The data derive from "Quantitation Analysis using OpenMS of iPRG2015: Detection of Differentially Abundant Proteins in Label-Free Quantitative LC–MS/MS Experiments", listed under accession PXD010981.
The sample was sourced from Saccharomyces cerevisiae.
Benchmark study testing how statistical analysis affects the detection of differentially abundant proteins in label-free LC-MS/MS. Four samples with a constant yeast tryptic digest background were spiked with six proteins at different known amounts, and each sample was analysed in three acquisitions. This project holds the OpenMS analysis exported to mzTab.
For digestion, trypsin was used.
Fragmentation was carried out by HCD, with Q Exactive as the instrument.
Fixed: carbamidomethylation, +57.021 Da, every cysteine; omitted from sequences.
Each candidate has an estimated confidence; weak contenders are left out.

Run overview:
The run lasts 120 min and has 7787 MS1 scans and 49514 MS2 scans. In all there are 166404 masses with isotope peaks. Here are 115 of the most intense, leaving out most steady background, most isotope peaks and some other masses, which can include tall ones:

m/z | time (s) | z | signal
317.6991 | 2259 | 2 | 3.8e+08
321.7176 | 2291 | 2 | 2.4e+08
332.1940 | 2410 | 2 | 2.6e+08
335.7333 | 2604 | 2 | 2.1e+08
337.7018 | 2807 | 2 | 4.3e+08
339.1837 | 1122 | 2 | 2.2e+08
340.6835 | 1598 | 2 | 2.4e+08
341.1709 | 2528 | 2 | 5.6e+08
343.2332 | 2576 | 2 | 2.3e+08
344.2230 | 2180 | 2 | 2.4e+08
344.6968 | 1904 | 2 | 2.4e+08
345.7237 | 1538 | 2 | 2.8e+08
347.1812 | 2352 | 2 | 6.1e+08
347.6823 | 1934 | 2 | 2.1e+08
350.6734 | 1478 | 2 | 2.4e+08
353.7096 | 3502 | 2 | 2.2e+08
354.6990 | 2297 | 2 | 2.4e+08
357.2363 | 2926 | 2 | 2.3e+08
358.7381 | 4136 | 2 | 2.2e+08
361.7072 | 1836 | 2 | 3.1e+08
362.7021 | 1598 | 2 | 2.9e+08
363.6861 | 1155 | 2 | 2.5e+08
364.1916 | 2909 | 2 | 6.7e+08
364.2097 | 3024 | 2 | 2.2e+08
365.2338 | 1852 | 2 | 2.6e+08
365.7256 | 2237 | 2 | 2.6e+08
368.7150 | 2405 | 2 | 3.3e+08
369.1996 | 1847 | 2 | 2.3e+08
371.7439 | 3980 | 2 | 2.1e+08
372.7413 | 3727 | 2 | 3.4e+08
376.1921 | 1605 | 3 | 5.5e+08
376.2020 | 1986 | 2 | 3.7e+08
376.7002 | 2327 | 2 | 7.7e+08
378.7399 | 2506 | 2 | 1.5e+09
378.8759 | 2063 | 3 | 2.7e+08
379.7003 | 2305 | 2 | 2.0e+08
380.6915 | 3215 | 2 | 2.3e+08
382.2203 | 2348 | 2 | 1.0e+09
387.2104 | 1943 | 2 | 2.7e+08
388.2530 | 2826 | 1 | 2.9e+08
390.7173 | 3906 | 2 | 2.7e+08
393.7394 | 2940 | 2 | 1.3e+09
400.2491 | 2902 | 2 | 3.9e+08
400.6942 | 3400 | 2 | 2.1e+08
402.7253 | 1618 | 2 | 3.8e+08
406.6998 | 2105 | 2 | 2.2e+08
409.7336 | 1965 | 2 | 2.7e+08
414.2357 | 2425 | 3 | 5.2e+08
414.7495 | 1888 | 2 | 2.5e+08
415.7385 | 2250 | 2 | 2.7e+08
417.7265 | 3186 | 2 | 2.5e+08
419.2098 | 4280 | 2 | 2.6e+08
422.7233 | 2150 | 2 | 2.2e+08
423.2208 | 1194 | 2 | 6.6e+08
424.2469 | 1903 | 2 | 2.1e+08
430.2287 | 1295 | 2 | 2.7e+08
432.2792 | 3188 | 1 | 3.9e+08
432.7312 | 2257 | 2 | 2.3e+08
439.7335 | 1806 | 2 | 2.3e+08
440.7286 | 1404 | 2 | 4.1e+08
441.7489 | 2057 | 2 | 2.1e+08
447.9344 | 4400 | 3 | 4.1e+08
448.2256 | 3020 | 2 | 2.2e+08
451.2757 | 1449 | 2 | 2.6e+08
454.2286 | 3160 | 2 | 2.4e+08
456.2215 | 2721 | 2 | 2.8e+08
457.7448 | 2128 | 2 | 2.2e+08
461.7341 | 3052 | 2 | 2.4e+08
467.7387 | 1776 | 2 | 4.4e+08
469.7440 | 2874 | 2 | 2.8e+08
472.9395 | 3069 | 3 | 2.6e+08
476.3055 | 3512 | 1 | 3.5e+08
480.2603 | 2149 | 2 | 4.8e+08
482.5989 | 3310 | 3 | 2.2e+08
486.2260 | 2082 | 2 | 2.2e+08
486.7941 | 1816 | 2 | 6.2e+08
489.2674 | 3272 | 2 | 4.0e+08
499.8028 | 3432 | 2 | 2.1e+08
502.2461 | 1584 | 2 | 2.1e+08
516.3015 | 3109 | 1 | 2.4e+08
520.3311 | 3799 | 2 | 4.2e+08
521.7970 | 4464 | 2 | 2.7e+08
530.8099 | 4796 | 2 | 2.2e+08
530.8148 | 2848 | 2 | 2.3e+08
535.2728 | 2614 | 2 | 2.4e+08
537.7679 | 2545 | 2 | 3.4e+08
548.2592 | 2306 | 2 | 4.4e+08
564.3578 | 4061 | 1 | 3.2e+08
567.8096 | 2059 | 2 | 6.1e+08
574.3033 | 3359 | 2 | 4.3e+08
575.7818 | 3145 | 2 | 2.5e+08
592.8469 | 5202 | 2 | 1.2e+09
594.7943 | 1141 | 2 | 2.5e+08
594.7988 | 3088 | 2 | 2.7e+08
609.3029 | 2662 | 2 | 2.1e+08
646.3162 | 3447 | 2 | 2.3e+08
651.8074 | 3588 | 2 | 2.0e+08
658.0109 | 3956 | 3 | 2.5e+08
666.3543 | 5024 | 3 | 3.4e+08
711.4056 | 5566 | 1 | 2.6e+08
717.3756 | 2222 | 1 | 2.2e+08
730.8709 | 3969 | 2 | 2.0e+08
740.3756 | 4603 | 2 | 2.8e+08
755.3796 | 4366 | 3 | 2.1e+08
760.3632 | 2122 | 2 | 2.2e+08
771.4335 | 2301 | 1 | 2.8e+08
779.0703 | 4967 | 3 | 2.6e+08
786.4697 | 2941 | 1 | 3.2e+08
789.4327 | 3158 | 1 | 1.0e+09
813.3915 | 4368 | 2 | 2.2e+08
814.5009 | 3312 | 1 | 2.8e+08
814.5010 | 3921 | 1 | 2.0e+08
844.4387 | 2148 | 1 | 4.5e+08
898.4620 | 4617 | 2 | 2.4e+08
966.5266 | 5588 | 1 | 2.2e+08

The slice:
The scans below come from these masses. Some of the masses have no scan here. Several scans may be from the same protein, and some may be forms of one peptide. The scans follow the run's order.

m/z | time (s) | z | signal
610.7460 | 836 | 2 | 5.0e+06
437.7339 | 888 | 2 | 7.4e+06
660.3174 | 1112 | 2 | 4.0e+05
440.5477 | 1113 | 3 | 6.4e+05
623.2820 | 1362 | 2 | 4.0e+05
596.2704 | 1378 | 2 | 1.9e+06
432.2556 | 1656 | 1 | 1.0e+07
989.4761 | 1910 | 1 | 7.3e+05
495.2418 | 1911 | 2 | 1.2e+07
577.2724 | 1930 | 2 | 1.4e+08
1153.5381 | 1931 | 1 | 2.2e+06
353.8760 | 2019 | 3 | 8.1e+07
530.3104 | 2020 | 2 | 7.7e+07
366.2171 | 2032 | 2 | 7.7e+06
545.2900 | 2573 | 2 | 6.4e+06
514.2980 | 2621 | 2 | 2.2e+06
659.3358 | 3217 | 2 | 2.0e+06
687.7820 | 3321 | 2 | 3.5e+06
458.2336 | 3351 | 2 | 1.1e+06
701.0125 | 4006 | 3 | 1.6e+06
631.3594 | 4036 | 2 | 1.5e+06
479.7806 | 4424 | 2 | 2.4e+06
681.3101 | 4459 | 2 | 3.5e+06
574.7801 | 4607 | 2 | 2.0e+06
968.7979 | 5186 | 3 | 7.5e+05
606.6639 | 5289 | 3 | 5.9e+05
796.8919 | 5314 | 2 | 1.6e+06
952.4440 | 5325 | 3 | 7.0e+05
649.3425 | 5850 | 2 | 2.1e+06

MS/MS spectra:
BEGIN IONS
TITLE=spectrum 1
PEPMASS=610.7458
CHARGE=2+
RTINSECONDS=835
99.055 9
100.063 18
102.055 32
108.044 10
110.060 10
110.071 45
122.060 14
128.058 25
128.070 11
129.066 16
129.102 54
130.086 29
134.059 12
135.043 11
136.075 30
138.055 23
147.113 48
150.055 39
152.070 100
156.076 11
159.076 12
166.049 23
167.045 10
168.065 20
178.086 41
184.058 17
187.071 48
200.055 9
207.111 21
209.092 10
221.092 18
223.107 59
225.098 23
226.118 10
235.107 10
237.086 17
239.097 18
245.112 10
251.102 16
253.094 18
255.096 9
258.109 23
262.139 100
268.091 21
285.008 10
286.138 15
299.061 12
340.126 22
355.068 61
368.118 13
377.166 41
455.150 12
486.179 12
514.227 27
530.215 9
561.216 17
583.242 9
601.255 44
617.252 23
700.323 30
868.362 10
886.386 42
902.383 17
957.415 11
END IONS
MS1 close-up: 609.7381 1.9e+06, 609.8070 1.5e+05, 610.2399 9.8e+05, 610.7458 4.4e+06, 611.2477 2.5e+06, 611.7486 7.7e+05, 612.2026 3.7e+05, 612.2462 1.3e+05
Peptide call: no peptide assigned

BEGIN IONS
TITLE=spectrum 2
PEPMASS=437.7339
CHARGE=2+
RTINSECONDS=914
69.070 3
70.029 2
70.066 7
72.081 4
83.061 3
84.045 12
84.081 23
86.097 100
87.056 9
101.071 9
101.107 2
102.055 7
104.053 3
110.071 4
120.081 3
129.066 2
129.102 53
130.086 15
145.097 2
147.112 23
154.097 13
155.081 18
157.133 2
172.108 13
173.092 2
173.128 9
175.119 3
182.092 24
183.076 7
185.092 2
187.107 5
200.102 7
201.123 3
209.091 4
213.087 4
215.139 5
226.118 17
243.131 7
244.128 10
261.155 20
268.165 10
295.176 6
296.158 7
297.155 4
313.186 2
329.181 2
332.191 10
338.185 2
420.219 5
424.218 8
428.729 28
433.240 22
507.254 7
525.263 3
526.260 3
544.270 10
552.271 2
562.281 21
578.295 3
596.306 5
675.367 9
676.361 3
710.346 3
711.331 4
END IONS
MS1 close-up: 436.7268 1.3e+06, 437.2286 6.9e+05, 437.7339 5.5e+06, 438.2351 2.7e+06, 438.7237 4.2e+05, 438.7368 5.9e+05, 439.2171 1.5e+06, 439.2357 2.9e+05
Peptide call: QAIETANK (prob. 99%)
Source protein: Import motor subunit, mitochondrial (SSC1, P0CS90)
Fragment assignments: imm(E-H2O) = 84.045, imm(K-NH3) = 84.081, imm(L/I) = 86.097, imm(N) = 87.056, a1 = 101.071, imm(K) = 101.107, imm(E) = 102.055, y1-H2O = 129.102, y1-NH3 = 130.086, int. TA-CO = 145.097, y1 = 147.112, int. TA-H2O = 155.081, a2 = 172.108, int. TA = 173.092, b2-H2O = 182.092, b2-NH3 = 183.076, b2 = 200.102, int. IE-CO = 215.139, int. IE = 243.131, y2-NH3 = 244.128, y2 = 261.155, b3-H2O = 295.176, b3-NH3 = 296.158, b3 = 313.186, y6-H2O^2+ = 329.181, y3 = 332.191, y6^2+ = 338.185, b4-H2O = 424.218, prec-H2O^2+ = 428.729, y4 = 433.240, b5-H2O = 525.263, y5-H2O = 544.270, y5 = 562.281, b6-H2O = 596.306, y6 = 675.367, b7-H2O = 710.346, b7-NH3 = 711.331

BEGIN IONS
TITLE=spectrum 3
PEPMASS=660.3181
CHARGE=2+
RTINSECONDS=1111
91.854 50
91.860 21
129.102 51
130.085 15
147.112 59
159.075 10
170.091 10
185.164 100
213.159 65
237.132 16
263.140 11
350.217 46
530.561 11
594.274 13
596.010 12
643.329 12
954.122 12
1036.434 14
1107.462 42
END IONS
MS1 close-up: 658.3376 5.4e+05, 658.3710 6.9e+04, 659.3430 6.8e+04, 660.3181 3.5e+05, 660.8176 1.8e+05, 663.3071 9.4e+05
Peptide call: VLAGEEEDDSKK (prob. 85%)
Source protein: Calcium/calmodulin-dependent protein kinase II (CMK2, P22517)
Fragment assignments: y1-H2O = 129.102, y1-NH3 = 130.085, y1 = 147.112, a2 = 185.164, b2 = 213.159, y9 = 1036.434, y10 = 1107.462

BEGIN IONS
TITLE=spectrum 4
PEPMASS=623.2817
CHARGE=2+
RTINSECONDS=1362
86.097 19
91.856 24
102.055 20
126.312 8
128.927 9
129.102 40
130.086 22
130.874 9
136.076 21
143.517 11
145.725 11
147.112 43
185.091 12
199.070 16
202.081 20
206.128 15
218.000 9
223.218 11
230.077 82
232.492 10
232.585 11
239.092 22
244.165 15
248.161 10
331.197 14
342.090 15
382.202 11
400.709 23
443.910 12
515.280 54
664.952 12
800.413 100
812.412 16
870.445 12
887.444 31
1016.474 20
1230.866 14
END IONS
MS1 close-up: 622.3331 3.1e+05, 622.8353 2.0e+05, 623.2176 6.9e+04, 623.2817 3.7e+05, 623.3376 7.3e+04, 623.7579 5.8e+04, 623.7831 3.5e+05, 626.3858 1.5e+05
Peptide call: NDESPSTPSSPK (prob. 99%)
Source protein: Protein SKG3 (SKG3, Q06315)
Fragment assignments: imm(E) = 102.055, y1-H2O = 129.102, y1-NH3 = 130.086, y1 = 147.112, int. SP = 185.091, a2 = 202.081, b2 = 230.077, y2 = 244.165, y3 = 331.197, b3-NH3 = 342.090, y8^2+ = 400.709, y5 = 515.280, y8 = 800.413, y9 = 887.444

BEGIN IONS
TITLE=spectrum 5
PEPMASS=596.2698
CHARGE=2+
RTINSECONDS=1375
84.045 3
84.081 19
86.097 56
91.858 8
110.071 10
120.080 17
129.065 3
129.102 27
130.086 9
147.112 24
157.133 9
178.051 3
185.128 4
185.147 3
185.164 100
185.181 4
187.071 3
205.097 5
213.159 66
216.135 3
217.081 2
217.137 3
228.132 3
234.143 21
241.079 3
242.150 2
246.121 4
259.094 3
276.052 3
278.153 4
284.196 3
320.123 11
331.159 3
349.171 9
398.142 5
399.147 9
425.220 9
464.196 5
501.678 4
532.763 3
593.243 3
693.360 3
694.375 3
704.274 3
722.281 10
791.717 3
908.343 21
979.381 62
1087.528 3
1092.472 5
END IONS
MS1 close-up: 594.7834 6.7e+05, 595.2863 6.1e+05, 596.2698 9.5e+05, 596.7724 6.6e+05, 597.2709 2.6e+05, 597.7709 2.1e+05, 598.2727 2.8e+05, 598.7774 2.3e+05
Relative to scan 3, the neutral mass is about 128.10 Da lighter. Shared peaks include scan 3's b2 and y1. Moved by the same mass: that scan's y9 to 908.343 (y8 here), y10 to 979.381 (y9 here).
Peptide call: VLAGEEEDDSK (prob. 99%)
Source protein: Calcium/calmodulin-dependent protein kinase II (CMK2, P22517)
Fragment assignments: imm(E-H2O) = 84.045, imm(K-NH3) = 84.081, imm(L/I) = 86.097, int. AG = 129.065, y1-H2O = 129.102, y1-NH3 = 130.086, y1 = 147.112, int. LA-CO = 157.133, int. LA = 185.128, a2 = 185.164, int. GE = 187.071, b2 = 213.159, y2-H2O = 216.135, y2 = 234.143, int. LAG = 242.150, int. EE = 259.094, b3 = 284.196, y3-H2O = 331.159, y3 = 349.171, y4 = 464.196, y5 = 593.243, y6-H2O = 704.274, y6 = 722.281, y8 = 908.343, y9 = 979.381, y10 = 1092.472

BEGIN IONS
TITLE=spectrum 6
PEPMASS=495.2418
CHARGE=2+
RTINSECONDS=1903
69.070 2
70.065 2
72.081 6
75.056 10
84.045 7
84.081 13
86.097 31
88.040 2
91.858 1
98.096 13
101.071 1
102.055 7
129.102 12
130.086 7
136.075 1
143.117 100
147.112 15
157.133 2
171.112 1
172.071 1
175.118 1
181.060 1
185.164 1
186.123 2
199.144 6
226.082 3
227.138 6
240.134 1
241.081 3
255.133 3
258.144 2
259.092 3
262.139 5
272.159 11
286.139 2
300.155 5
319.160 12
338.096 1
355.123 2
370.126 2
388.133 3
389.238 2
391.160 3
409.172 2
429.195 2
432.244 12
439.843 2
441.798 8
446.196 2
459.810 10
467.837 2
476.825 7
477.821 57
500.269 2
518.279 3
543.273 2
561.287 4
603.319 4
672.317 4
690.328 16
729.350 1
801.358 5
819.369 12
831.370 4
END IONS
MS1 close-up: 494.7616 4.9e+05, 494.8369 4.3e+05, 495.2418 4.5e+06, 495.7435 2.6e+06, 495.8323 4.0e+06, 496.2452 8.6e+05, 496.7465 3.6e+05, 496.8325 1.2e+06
Peptide call: ENEVELEK (prob. 90%)
Source protein: PX domain-containing protein LEC1 (LEC1, Q06839)
Fragment assignments: imm(V) = 72.081, imm(E-H2O) = 84.045, imm(K-NH3) = 84.081, imm(L/I) = 86.097, a1 = 102.055, y1-H2O = 129.102, y1-NH3 = 130.086, y1 = 147.112, b2-H2O = 226.082, y2-H2O = 258.144, b3-H2O = 355.123, y3 = 389.238, y4-H2O = 500.269, y4 = 518.279

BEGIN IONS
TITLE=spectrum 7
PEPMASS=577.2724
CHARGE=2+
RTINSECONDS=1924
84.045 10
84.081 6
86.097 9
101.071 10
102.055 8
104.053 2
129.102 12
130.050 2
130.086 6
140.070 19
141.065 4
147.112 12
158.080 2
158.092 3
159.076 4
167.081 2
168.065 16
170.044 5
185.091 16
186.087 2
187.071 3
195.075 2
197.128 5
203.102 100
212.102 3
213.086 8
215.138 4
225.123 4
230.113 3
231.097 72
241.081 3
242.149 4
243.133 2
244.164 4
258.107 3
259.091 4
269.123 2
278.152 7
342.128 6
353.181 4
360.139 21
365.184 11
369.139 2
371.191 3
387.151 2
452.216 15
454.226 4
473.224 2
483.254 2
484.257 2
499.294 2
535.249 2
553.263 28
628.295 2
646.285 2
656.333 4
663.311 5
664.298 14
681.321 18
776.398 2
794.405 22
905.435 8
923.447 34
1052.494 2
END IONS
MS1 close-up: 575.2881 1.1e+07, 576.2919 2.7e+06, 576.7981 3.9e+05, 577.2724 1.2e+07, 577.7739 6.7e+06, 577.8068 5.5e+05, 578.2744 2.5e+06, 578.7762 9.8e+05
Peptide call: TEELQTSSMK (prob. 99%)
Source protein: Import motor subunit, mitochondrial (SSC1, P0CS90)
Fragment assignments: imm(E-H2O) = 84.045, imm(K-NH3) = 84.081, imm(L/I) = 86.097, imm(Q) = 101.071, imm(E) = 102.055, imm(M) = 104.053, y1-H2O = 129.102, y1-NH3 = 130.086, y1 = 147.112, a2 = 203.102, int. QT-H2O = 212.102, b2-H2O = 213.086, int. EL-CO = 215.138, int. EL-H2O = 225.123, int. QT = 230.113, b2 = 231.097, int. EE-H2O = 241.081, int. LQ = 242.149, int. EL = 243.133, int. EE = 259.091, y2 = 278.152, b3-H2O = 342.128, int. ELQ-H2O = 353.181, b3 = 360.139, y3 = 365.184, int. ELQ = 371.191, y4 = 452.216, b4 = 473.224, y5-H2O = 535.249, y5 = 553.263, y6-H2O = 663.311, y6-NH3 = 664.298, y6 = 681.321, y7-H2O = 776.398, y7 = 794.405, y8-H2O = 905.435, y8 = 923.447, y9 = 1052.494

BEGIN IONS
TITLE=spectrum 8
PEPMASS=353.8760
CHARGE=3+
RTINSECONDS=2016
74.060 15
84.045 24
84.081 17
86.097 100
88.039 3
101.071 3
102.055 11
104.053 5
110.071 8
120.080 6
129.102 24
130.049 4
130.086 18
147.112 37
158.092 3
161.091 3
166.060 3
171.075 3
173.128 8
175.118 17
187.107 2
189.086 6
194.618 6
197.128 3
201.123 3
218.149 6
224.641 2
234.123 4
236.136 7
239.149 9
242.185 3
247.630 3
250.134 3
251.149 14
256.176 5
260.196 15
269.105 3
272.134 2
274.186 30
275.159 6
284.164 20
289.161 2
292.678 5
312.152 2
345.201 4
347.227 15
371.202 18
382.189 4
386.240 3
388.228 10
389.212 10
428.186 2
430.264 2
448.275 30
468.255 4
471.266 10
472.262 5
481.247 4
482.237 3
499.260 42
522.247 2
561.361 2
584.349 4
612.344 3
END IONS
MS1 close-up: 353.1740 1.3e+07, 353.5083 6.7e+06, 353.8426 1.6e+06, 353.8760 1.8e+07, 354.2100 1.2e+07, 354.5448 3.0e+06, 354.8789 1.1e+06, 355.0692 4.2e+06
Peptide call: VRDQITSLK (prob. 99%)
Source protein: Import motor subunit, mitochondrial (SSC1, P0CS90)
Fragment assignments: y1^2+ = 74.060, imm(Q-NH3) = 84.045, imm(K-NH3) = 84.081, imm(L/I) = 86.097, imm(D) = 88.039, imm(Q) = 101.071, b2-NH3^2+ = 120.080, y1-H2O = 129.102, y1-NH3 = 130.086, y1 = 147.112, int. TS-CO = 161.091, int. TS-H2O = 171.075, int. SL-CO = 173.128, int. TS = 189.086, int. SL = 201.123, y4^2+ = 224.641, b2-NH3 = 239.149, y2-H2O = 242.185, b4^2+ = 250.134, b2 = 256.176, y2 = 260.196, int. RD = 272.134, y3 = 347.227, b3 = 371.202, y4-H2O = 430.264, y4 = 448.275, a4 = 471.266, y8-NH3^2+ = 472.262, b4-H2O = 481.247, b4-NH3 = 482.237, b4 = 499.260, y5 = 561.361, a5 = 584.349, b5 = 612.344

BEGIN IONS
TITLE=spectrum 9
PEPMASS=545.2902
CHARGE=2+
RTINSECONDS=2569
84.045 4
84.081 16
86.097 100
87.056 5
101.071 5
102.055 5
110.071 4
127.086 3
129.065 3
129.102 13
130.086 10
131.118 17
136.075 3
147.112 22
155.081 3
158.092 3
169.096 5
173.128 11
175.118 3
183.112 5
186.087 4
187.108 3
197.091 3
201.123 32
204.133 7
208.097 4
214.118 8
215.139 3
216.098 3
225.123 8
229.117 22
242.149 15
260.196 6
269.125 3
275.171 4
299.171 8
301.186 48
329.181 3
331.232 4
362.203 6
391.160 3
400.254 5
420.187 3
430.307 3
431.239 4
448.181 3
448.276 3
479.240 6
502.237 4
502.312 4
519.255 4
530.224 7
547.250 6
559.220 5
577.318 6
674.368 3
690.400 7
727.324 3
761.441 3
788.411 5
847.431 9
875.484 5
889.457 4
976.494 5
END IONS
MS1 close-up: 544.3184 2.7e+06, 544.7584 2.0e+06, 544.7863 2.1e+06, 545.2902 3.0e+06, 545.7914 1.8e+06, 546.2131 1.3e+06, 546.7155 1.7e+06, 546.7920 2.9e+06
Peptide call: LSTNEDVAIK (prob. 99%)
Source protein: Calcium/calmodulin-dependent protein kinase II (CMK2, P22517)
Fragment assignments: imm(E-H2O) = 84.045, imm(K-NH3) = 84.081, imm(L/I) = 86.097, imm(N) = 87.056, imm(E) = 102.055, y1-H2O = 129.102, y1-NH3 = 130.086, y1 = 147.112, a2 = 173.128, b2-H2O = 183.112, b2 = 201.123, y2 = 260.196, y3 = 331.232, y4 = 430.307, y6 = 674.368, y7 = 788.411, y8 = 889.457, y9 = 976.494

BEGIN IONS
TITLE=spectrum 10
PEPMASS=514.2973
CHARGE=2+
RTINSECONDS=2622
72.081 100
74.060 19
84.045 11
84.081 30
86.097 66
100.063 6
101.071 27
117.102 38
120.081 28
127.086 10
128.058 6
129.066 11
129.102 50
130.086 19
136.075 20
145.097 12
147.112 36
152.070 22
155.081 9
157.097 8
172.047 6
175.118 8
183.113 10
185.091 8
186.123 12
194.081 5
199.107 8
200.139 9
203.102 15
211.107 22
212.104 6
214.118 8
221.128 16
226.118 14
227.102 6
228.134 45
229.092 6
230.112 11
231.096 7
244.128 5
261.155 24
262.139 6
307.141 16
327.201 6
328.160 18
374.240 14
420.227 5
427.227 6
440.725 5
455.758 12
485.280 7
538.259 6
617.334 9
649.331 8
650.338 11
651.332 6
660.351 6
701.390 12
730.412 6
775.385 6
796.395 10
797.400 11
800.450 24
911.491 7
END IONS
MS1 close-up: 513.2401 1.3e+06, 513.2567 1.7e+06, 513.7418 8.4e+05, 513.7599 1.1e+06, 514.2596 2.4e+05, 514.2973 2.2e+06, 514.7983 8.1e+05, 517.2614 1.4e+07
Peptide call: VQVNNVLNK (prob. 99%)
Source protein: PX domain-containing protein LEC1 (LEC1, Q06839)
Fragment assignments: imm(V) = 72.081, imm(Q-NH3) = 84.045, imm(K-NH3) = 84.081, imm(L/I) = 86.097, imm(Q) = 101.071, y1-H2O = 129.102, y1-NH3 = 130.086, y1 = 147.112, a2 = 200.139, b2-NH3 = 211.107, b2 = 228.134, y2-NH3 = 244.128, y2 = 261.155, b3 = 327.201, int. VNN = 328.160, y3 = 374.240, int. VNNV = 427.227, b5-NH3 = 538.259, y6 = 701.390, y8-NH3 = 911.491
Apparently also in the isolation window: GATFTQICK, 2+, precursor 513.26. Ions: b2 = 129.066, b3 = 230.112, y2 = 307.141, y3 = 420.227, y5 = 649.331, y6 = 796.395

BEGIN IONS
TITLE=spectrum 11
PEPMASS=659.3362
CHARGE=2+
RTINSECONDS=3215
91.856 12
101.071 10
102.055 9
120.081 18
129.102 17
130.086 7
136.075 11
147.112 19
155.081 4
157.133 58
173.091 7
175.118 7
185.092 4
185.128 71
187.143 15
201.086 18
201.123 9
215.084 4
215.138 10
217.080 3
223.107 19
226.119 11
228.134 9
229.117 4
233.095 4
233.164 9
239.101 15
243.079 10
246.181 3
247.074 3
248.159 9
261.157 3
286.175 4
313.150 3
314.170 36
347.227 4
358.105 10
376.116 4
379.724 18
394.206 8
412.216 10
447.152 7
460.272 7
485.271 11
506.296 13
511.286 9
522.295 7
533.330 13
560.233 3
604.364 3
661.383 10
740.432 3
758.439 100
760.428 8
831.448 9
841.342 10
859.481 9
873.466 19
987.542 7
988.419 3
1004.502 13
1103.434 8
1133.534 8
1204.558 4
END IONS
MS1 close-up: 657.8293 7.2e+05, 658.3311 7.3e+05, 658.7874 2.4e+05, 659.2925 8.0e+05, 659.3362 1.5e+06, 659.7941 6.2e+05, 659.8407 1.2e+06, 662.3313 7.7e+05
Peptide call: IAEMDPGASVVTK (prob. 99%)
Source protein: PX domain-containing protein LEC1 (LEC1, Q06839)
Fragment assignments: imm(E) = 102.055, y1-H2O = 129.102, y1-NH3 = 130.086, y1 = 147.112, int. PG = 155.081, a2 = 157.133, int. AE-CO = 173.091, b2 = 185.128, int. AE = 201.086, int. VT = 201.123, int. PGA = 226.119, int. MD = 247.074, y2 = 248.159, a3 = 286.175, int. PGAS = 313.150, b3 = 314.170, y3 = 347.227, int. EMD-H2O = 358.105, int. EMD = 376.116, y8^2+ = 379.724, int. PGASV = 412.216, int. AEMD = 447.152, int. PGASVV = 511.286, y5 = 533.330, b5 = 560.233, y6 = 604.364, y7 = 661.383, y8-H2O = 740.432, y8 = 758.439, y9 = 873.466, y10 = 1004.502, y11 = 1133.534

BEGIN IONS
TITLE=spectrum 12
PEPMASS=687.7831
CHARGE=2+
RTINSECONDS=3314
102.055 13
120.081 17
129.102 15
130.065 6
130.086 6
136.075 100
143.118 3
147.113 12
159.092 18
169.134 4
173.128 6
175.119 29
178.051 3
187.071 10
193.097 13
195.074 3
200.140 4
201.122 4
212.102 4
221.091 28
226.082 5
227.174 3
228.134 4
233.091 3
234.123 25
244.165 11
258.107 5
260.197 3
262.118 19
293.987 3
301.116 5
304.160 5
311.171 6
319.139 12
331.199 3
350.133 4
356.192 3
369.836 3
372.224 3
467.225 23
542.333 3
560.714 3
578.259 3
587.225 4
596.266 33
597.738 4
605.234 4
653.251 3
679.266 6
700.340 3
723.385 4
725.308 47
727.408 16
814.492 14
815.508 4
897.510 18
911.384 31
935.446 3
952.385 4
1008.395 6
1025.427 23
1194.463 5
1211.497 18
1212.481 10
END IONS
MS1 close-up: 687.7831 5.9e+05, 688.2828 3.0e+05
Peptide call: YGENWEEYER (prob. 99%)
Source protein: Delta(14)-sterol reductase ERG24 (ERG24, P32462)
Fragment assignments: imm(E) = 102.055, imm(Y) = 136.075, imm(W) = 159.092, y1 = 175.119, int. GE = 187.071, a2 = 193.097, b2 = 221.091, int. GEN = 301.116, y2 = 304.160, b3 = 350.133, y3 = 467.225, y4-H2O = 578.259, y4 = 596.266, y9-NH3^2+ = 597.738, prec-NH3^2+ = 679.266, y5 = 725.308, y6 = 911.384, y7-NH3 = 1008.395, y7 = 1025.427, y9-NH3 = 1194.463, y9 = 1211.497

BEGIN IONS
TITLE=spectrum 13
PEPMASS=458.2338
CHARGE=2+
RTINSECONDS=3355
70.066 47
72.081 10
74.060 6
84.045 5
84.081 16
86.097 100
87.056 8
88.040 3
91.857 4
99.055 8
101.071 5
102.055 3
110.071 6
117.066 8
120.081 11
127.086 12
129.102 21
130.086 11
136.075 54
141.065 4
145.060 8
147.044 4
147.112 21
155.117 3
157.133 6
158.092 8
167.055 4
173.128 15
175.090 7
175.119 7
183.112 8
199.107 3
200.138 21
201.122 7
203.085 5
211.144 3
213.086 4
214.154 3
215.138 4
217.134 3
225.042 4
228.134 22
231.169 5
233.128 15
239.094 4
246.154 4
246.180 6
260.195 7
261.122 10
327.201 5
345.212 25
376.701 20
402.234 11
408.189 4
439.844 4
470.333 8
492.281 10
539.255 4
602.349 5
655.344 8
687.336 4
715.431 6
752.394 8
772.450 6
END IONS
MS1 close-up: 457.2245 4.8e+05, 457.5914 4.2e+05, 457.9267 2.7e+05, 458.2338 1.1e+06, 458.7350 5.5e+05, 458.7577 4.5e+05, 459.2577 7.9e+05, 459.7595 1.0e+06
Peptide call: YPYFPTK (prob. 99%)
Source protein: Actin-related protein 5 (ARP5, P53946)
Fragment assignments: imm(P) = 70.066, imm(T) = 74.060, imm(K-NH3) = 84.081, imm(F) = 120.081, y1-H2O = 129.102, y1-NH3 = 130.086, imm(Y) = 136.075, y1 = 147.112, a2 = 233.128, b2 = 261.122, y3-H2O = 327.201, y3 = 345.212, y6^2+ = 376.701, int. PYF = 408.189, y4 = 492.281, y5 = 655.344, y6 = 752.394

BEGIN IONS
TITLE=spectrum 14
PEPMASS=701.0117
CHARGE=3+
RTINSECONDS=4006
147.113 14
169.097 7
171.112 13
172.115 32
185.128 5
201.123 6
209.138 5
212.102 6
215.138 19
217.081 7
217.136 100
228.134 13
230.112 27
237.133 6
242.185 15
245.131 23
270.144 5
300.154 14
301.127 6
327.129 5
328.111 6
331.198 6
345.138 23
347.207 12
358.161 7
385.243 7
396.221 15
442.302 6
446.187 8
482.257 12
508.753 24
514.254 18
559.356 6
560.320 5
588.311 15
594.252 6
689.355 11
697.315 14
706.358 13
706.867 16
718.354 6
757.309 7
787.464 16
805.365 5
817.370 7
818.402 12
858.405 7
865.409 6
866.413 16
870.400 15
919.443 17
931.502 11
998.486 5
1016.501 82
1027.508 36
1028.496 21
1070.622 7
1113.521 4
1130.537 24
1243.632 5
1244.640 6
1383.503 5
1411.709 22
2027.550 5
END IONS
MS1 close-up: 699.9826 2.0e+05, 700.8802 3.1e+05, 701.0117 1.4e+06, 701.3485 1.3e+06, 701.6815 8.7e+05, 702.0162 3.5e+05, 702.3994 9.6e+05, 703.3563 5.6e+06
Peptide call: MITQDTPALNPTEEHYLK (prob. 99%)
Source protein: PX domain-containing protein LEC1 (LEC1, Q06839)
Fragment assignments: y1 = 147.113, int. PA = 169.097, int. AL = 185.128, int. NP = 212.102, int. IT = 215.138, int. DT = 217.081, a2 = 217.136, int. LN = 228.134, int. TQ = 230.112, y2-H2O = 242.185, b2 = 245.131, int. TPA = 270.144, int. HY = 301.127, int. TQD-H2O = 327.129, int. TQD = 345.138, int. PALN = 396.221, int. TQDT = 446.187, y8^2+ = 508.753, y4 = 560.320, int. PTEEH = 594.252, y5 = 689.355, y12^2+ = 706.358, int. PTEEHY = 757.309, y6 = 818.402, b8 = 858.405, y7 = 919.443, y8-H2O = 998.486, y8 = 1016.501, y9-NH3 = 1113.521, y9 = 1130.537, y10 = 1243.632, y10 isotope = 1244.640, y12 = 1411.709

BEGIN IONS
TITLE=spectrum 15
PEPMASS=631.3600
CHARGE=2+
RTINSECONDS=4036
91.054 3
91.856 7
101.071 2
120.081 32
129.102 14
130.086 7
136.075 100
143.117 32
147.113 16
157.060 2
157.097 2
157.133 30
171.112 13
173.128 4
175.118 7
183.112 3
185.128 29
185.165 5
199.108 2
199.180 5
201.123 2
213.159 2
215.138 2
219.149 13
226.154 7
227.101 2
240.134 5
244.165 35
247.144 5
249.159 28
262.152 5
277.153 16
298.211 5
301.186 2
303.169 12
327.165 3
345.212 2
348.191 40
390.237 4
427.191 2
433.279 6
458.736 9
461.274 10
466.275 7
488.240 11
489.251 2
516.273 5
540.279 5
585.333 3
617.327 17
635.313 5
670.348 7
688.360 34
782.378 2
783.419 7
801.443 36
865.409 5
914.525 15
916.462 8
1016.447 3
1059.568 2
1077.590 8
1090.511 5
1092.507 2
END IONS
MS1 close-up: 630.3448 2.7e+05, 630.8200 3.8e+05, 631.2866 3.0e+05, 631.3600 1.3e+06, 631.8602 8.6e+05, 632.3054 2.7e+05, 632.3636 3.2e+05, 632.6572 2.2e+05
Peptide call: ALYLIATNGTPK (prob. 99%)
Source protein: Serine/threonine-protein kinase STE20 (STE20, Q03497) (or a close relative)
Fragment assignments: y1-H2O = 129.102, y1-NH3 = 130.086, imm(Y) = 136.075, y1 = 147.113, a2 = 157.133, int. TP-CO = 171.112, b2 = 185.128, int. TP = 199.108, y2-H2O = 226.154, y2 = 244.165, int. LY-CO = 249.159, int. LY = 277.153, int. LIA = 298.211, y3 = 345.212, b3 = 348.191, int. LYL = 390.237, a4 = 433.279, b4 = 461.274, y5 = 516.273, y6 = 617.327, y7-H2O = 670.348, y7 = 688.360, y8 = 801.443, y9 = 914.525, y10 = 1077.590

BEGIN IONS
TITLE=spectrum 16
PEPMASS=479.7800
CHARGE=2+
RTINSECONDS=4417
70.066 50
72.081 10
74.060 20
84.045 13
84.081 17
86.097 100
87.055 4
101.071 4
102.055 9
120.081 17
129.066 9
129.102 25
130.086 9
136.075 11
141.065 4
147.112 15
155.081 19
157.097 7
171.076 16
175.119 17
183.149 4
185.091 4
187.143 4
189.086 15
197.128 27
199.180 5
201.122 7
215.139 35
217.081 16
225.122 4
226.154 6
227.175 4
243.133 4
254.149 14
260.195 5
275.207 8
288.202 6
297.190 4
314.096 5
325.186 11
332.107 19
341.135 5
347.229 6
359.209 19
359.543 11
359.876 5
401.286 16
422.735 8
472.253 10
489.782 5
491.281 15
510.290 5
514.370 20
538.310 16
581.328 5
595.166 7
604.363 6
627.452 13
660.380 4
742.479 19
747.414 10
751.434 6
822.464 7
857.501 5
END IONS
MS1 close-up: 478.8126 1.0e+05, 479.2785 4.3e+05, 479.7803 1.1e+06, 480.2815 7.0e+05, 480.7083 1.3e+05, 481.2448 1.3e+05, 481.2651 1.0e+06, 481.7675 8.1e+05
Peptide call: TDDLLLIR (prob. 99%)
Source protein: DNA damage-inducible protein 1 (DDI1, P40087)
Fragment assignments: a1 = 74.060, imm(L/I) = 86.097, y1 = 175.119, a2 = 189.086, b2 = 217.081, y2 = 288.202, b3-H2O = 314.096, b3 = 332.107, y3 = 401.286, y4 = 514.370, y5 = 627.452, y6 = 742.479, y7 = 857.501

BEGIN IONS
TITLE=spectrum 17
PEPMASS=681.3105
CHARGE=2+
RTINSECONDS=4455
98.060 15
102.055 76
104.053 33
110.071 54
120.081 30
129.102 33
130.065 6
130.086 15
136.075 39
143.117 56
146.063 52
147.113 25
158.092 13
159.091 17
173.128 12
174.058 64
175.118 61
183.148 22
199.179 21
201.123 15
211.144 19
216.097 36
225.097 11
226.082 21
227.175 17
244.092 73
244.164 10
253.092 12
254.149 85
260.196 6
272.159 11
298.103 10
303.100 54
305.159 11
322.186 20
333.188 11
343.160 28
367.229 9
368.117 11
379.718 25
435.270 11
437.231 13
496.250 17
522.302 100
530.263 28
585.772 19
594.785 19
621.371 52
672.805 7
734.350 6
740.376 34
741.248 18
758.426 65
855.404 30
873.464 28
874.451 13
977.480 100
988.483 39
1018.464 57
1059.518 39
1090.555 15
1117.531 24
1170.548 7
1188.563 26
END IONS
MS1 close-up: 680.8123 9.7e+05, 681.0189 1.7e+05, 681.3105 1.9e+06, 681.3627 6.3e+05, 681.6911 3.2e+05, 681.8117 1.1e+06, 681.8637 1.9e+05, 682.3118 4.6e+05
Peptide call: [Acetyl]-MEADDHVSLFR (prob. 99%)
Source protein: Vacuolar protein sorting-associated protein 68 (VPS68, Q12016)
Fragment assignments: imm(E) = 102.055, imm(M) = 104.053, imm(H) = 110.071, imm(F) = 120.081, a1 = 146.063, y1-NH3 = 158.092, int. SL-CO = 173.128, b1 = 174.058, y1 = 175.118, int. SL = 201.123, int. DH-CO = 225.097, int. DH = 253.092, b2 = 303.100, y2-NH3 = 305.159, y2 = 322.186, int. DDH = 368.117, y6^2+ = 379.718, y3 = 435.270, y7^2+ = 437.231, y4 = 522.302, y9^2+ = 530.263, y10^2+ = 594.785, y5 = 621.371, b6 = 741.248, y6 = 758.426, y7 = 873.464, y8 = 988.483, y9 = 1059.518, y10-H2O = 1170.548, y10 = 1188.563

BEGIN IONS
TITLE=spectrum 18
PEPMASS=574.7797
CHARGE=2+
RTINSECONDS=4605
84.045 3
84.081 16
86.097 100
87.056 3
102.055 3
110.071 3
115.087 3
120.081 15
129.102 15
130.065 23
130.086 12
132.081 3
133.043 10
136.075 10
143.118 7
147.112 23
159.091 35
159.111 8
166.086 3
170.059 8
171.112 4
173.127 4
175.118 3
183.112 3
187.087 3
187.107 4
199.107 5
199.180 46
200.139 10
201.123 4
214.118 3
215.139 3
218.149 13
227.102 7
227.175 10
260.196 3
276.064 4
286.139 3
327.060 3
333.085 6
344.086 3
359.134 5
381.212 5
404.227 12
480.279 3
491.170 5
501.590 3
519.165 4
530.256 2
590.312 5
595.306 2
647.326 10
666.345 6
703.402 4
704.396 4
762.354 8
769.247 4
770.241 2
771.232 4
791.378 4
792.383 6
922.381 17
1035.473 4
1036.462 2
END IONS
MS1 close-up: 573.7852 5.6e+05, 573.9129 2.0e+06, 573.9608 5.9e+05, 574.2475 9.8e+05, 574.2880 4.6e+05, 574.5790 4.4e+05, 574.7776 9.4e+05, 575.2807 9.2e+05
Peptide call: LLCDGWWAK (prob. 99%)
Source protein: Delta(14)-sterol reductase ERG24 (ERG24, P32462)
Fragment assignments: imm(K-NH3) = 84.081, imm(L/I) = 86.097, y1-H2O = 129.102, y1-NH3 = 130.086, imm(C(cam)) = 133.043, y1 = 147.112, imm(W) = 159.091, a2 = 199.180, y2-H2O = 200.139, y2-NH3 = 201.123, y2 = 218.149, b2 = 227.175, int. CD = 276.064, int. CDG = 333.085, int. DGW = 359.134, y3 = 404.227, int. CDGW = 519.165, y4 = 590.312, y5 = 647.326, y6 = 762.354, y7 = 922.381, y8 = 1035.473

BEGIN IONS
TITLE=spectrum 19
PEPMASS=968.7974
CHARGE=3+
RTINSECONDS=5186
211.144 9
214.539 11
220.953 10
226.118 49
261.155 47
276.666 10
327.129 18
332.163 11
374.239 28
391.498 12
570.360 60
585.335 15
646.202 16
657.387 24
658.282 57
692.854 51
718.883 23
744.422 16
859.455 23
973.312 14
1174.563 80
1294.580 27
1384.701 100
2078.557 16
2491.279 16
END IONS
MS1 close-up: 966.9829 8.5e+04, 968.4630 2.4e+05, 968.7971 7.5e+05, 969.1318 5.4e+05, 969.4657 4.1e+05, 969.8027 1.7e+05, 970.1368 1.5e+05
Peptide call: FGYPFSPNDPTAPQPISNNDSSPVLGGK as its M+1 isotope (prob. 90%)
Source protein: PX domain-containing protein LEC1 (LEC1, Q06839)
Fragment assignments: int. PI = 211.144, int. PQ = 226.118, y3 = 261.155, int. PND = 327.129, y4 = 374.239, y6 = 570.360, y7 = 657.387, int. PFSPND = 658.282, y14^2+ = 692.854, y8 = 744.422, y9 = 859.455, y12 = 1174.563, b12 = 1294.580, y14 = 1384.701

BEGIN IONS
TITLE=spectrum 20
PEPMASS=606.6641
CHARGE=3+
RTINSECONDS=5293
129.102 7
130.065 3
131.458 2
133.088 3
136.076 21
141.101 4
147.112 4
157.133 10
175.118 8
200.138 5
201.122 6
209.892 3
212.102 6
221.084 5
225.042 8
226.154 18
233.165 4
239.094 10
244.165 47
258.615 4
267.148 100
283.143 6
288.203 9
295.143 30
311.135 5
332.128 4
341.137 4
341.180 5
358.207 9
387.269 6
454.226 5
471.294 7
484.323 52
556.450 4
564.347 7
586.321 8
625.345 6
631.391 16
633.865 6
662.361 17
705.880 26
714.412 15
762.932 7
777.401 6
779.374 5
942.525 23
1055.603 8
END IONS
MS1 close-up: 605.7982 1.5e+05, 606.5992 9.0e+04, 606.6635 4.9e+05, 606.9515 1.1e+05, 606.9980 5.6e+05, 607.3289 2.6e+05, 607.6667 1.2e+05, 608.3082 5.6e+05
Peptide call: FFLSGPNLDIKDINPK (prob. 99%)
Source protein: PX domain-containing protein LEC1 (LEC1, Q06839)
Fragment assignments: y1-H2O = 129.102, y1 = 147.112, int. LS = 201.122, int. PN = 212.102, y2-H2O = 226.154, y2 = 244.165, a2 = 267.148, b2 = 295.143, y3-NH3 = 341.180, y3 = 358.207, y4 = 471.294, y5 = 586.321, y11-NH3^2+ = 625.345, y12^2+ = 662.361, y13^2+ = 705.880, y6 = 714.412, y8 = 942.525, y9 = 1055.603

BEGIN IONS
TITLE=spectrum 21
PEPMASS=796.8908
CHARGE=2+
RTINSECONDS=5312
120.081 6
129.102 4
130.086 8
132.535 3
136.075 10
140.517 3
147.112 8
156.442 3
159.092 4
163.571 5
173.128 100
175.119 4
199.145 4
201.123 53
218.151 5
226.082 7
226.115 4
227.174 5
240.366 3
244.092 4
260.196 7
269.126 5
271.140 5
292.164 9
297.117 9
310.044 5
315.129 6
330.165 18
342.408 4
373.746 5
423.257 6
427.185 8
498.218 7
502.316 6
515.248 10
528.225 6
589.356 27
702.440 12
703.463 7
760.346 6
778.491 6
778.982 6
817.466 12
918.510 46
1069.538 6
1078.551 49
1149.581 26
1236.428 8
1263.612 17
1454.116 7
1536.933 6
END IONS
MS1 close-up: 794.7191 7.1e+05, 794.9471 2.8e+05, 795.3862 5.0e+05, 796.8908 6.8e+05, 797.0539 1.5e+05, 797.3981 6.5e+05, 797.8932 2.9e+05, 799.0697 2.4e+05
Peptide call: SLENACTDISELLK (prob. 99%)
Source protein: Uncharacterized RNA-binding protein YGR250C (YGR250C, P53316)
Fragment assignments: y1-H2O = 129.102, y1-NH3 = 130.086, y1 = 147.112, a2 = 173.128, b2 = 201.123, int. EN-H2O = 226.082, int. LL = 227.174, int. EN = 244.092, y2 = 260.196, int. ENA-H2O = 297.117, int. ENA = 315.129, b3 = 330.165, b4-NH3 = 427.185, b5-NH3 = 498.218, y4 = 502.316, b5 = 515.248, y5 = 589.356, y6 = 702.440, y7 = 817.466, y8 = 918.510, y9 = 1078.551, y10 = 1149.581, y11 = 1263.612

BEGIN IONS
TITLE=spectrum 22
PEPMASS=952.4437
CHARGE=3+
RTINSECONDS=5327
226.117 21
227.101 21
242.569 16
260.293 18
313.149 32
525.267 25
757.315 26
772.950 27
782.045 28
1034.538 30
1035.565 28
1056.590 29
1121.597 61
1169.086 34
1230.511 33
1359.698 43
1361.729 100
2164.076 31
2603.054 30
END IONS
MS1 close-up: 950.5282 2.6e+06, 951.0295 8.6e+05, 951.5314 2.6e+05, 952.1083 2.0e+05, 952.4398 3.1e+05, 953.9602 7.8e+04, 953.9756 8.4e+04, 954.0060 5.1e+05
Peptide call: QTPEPFDEQSAYNPQSPIAIDFGSSK as its M+2 isotope (prob. 55%)
Source protein: Actin-related protein 5 (ARP5, P53946), if the peptide is right
Fragment assignments: int. PQS = 313.149, y5 = 525.267, y10 = 1034.538, y11 = 1121.597, b11 = 1230.511

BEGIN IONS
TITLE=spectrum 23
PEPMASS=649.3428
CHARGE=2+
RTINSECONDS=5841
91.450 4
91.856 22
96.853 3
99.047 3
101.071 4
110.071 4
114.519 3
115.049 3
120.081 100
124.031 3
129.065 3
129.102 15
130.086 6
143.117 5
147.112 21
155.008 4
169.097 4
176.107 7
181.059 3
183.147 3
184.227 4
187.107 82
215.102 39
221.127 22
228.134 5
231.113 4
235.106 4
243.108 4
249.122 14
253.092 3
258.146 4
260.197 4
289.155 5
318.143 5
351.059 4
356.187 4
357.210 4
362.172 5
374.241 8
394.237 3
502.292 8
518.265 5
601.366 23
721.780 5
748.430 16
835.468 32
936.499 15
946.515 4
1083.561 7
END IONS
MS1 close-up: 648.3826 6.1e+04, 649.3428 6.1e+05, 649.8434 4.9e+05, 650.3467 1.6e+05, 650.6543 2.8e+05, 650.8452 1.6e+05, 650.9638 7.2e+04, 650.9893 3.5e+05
Peptide call: DVFTSFVQNIK (prob. 99%)
Source protein: Serine/threonine-protein kinase STE20 (STE20, Q03497)
Fragment assignments: imm(Q) = 101.071, imm(F) = 120.081, y1-H2O = 129.102, y1-NH3 = 130.086, y1 = 147.112, a2 = 187.107, b2 = 215.102, int. FT-CO = 221.127, int. VQ = 228.134, int. FT-H2O = 231.113, int. SF = 235.106, int. QN = 243.108, int. FT = 249.122, y2 = 260.197, y3-NH3 = 357.210, b3 = 362.172, y3 = 374.241, y4 = 502.292, y5 = 601.366, y6 = 748.430, y7 = 835.468, y8 = 936.499

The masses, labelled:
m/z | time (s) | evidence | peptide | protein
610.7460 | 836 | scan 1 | unknown | -
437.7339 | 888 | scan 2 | QAIETANK | SSC1
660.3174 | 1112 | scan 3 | VLAGEEEDDSKK | CMK2
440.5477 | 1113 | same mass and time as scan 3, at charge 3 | VLAGEEEDDSKK | CMK2
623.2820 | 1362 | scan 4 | NDESPSTPSSPK | SKG3
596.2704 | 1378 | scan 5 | VLAGEEEDDSK | CMK2
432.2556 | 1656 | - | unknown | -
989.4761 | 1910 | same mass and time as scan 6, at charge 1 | ENEVELEK | LEC1
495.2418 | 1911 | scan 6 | ENEVELEK | LEC1
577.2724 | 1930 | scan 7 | TEELQTSSMK | SSC1
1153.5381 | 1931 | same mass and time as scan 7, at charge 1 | TEELQTSSMK | SSC1
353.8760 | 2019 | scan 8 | VRDQITSLK | SSC1
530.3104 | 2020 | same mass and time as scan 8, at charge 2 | VRDQITSLK | SSC1
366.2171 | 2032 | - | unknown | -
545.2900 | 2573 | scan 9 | LSTNEDVAIK | CMK2
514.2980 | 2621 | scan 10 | VQVNNVLNK | LEC1
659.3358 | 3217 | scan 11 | IAEMDPGASVVTK | LEC1
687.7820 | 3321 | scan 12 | YGENWEEYER | ERG24
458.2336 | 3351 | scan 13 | YPYFPTK | ARP5
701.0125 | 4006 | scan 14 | MITQDTPALNPTEEHYLK | LEC1
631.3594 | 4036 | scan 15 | ALYLIATNGTPK | STE20 (or a close relative)
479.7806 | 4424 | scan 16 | TDDLLLIR | DDI1
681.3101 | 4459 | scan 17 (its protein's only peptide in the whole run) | [Acetyl]-MEADDHVSLFR | VPS68 (rests on one peptide)
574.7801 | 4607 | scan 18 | LLCDGWWAK | ERG24
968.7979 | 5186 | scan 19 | FGYPFSPNDPTAPQPISNNDSSPVLGGK as its M+1 isotope | LEC1
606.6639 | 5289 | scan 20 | FFLSGPNLDIKDINPK | LEC1
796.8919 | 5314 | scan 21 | SLENACTDISELLK | YGR250C
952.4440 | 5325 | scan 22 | QTPEPFDEQSAYNPQSPIAIDFGSSK as its M+2 isotope (uncertain) | ARP5, if the peptide is right
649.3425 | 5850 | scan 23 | DVFTSFVQNIK | STE20

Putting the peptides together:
- Scans 2, 7 and 8: 3 peptides of Import motor subunit, mitochondrial (SSC1, P0CS90). These scans cover residues 554-561, 588-596 and 617-626 of its 654 residues.
- Scans 3, 5 and 9: 3 peptides of Calcium/calmodulin-dependent protein kinase II (CMK2, P22517). These scans cover residues 67-76 and 424-435 of its 447 residues.
- Scans 6, 10, 11, 14, 19 and 20: 6 peptides of PX domain-containing protein LEC1 (LEC1, Q06839). These scans cover residues 1-18, 42-69, 498-513, 685-697, 947-955 and 1028-1035 of its 1073 residues.
- Scans 12 and 18: 2 peptides of Delta(14)-sterol reductase ERG24 (ERG24, P32462). These scans cover residues 357-365 and 418-427 of its 438 residues.
- Scans 15 and 23: 2 peptides of Serine/threonine-protein kinase STE20 (STE20, Q03497). These scans cover residues 300-310 and 822-833 of its 939 residues. 1 of the peptides could also come from a close relative.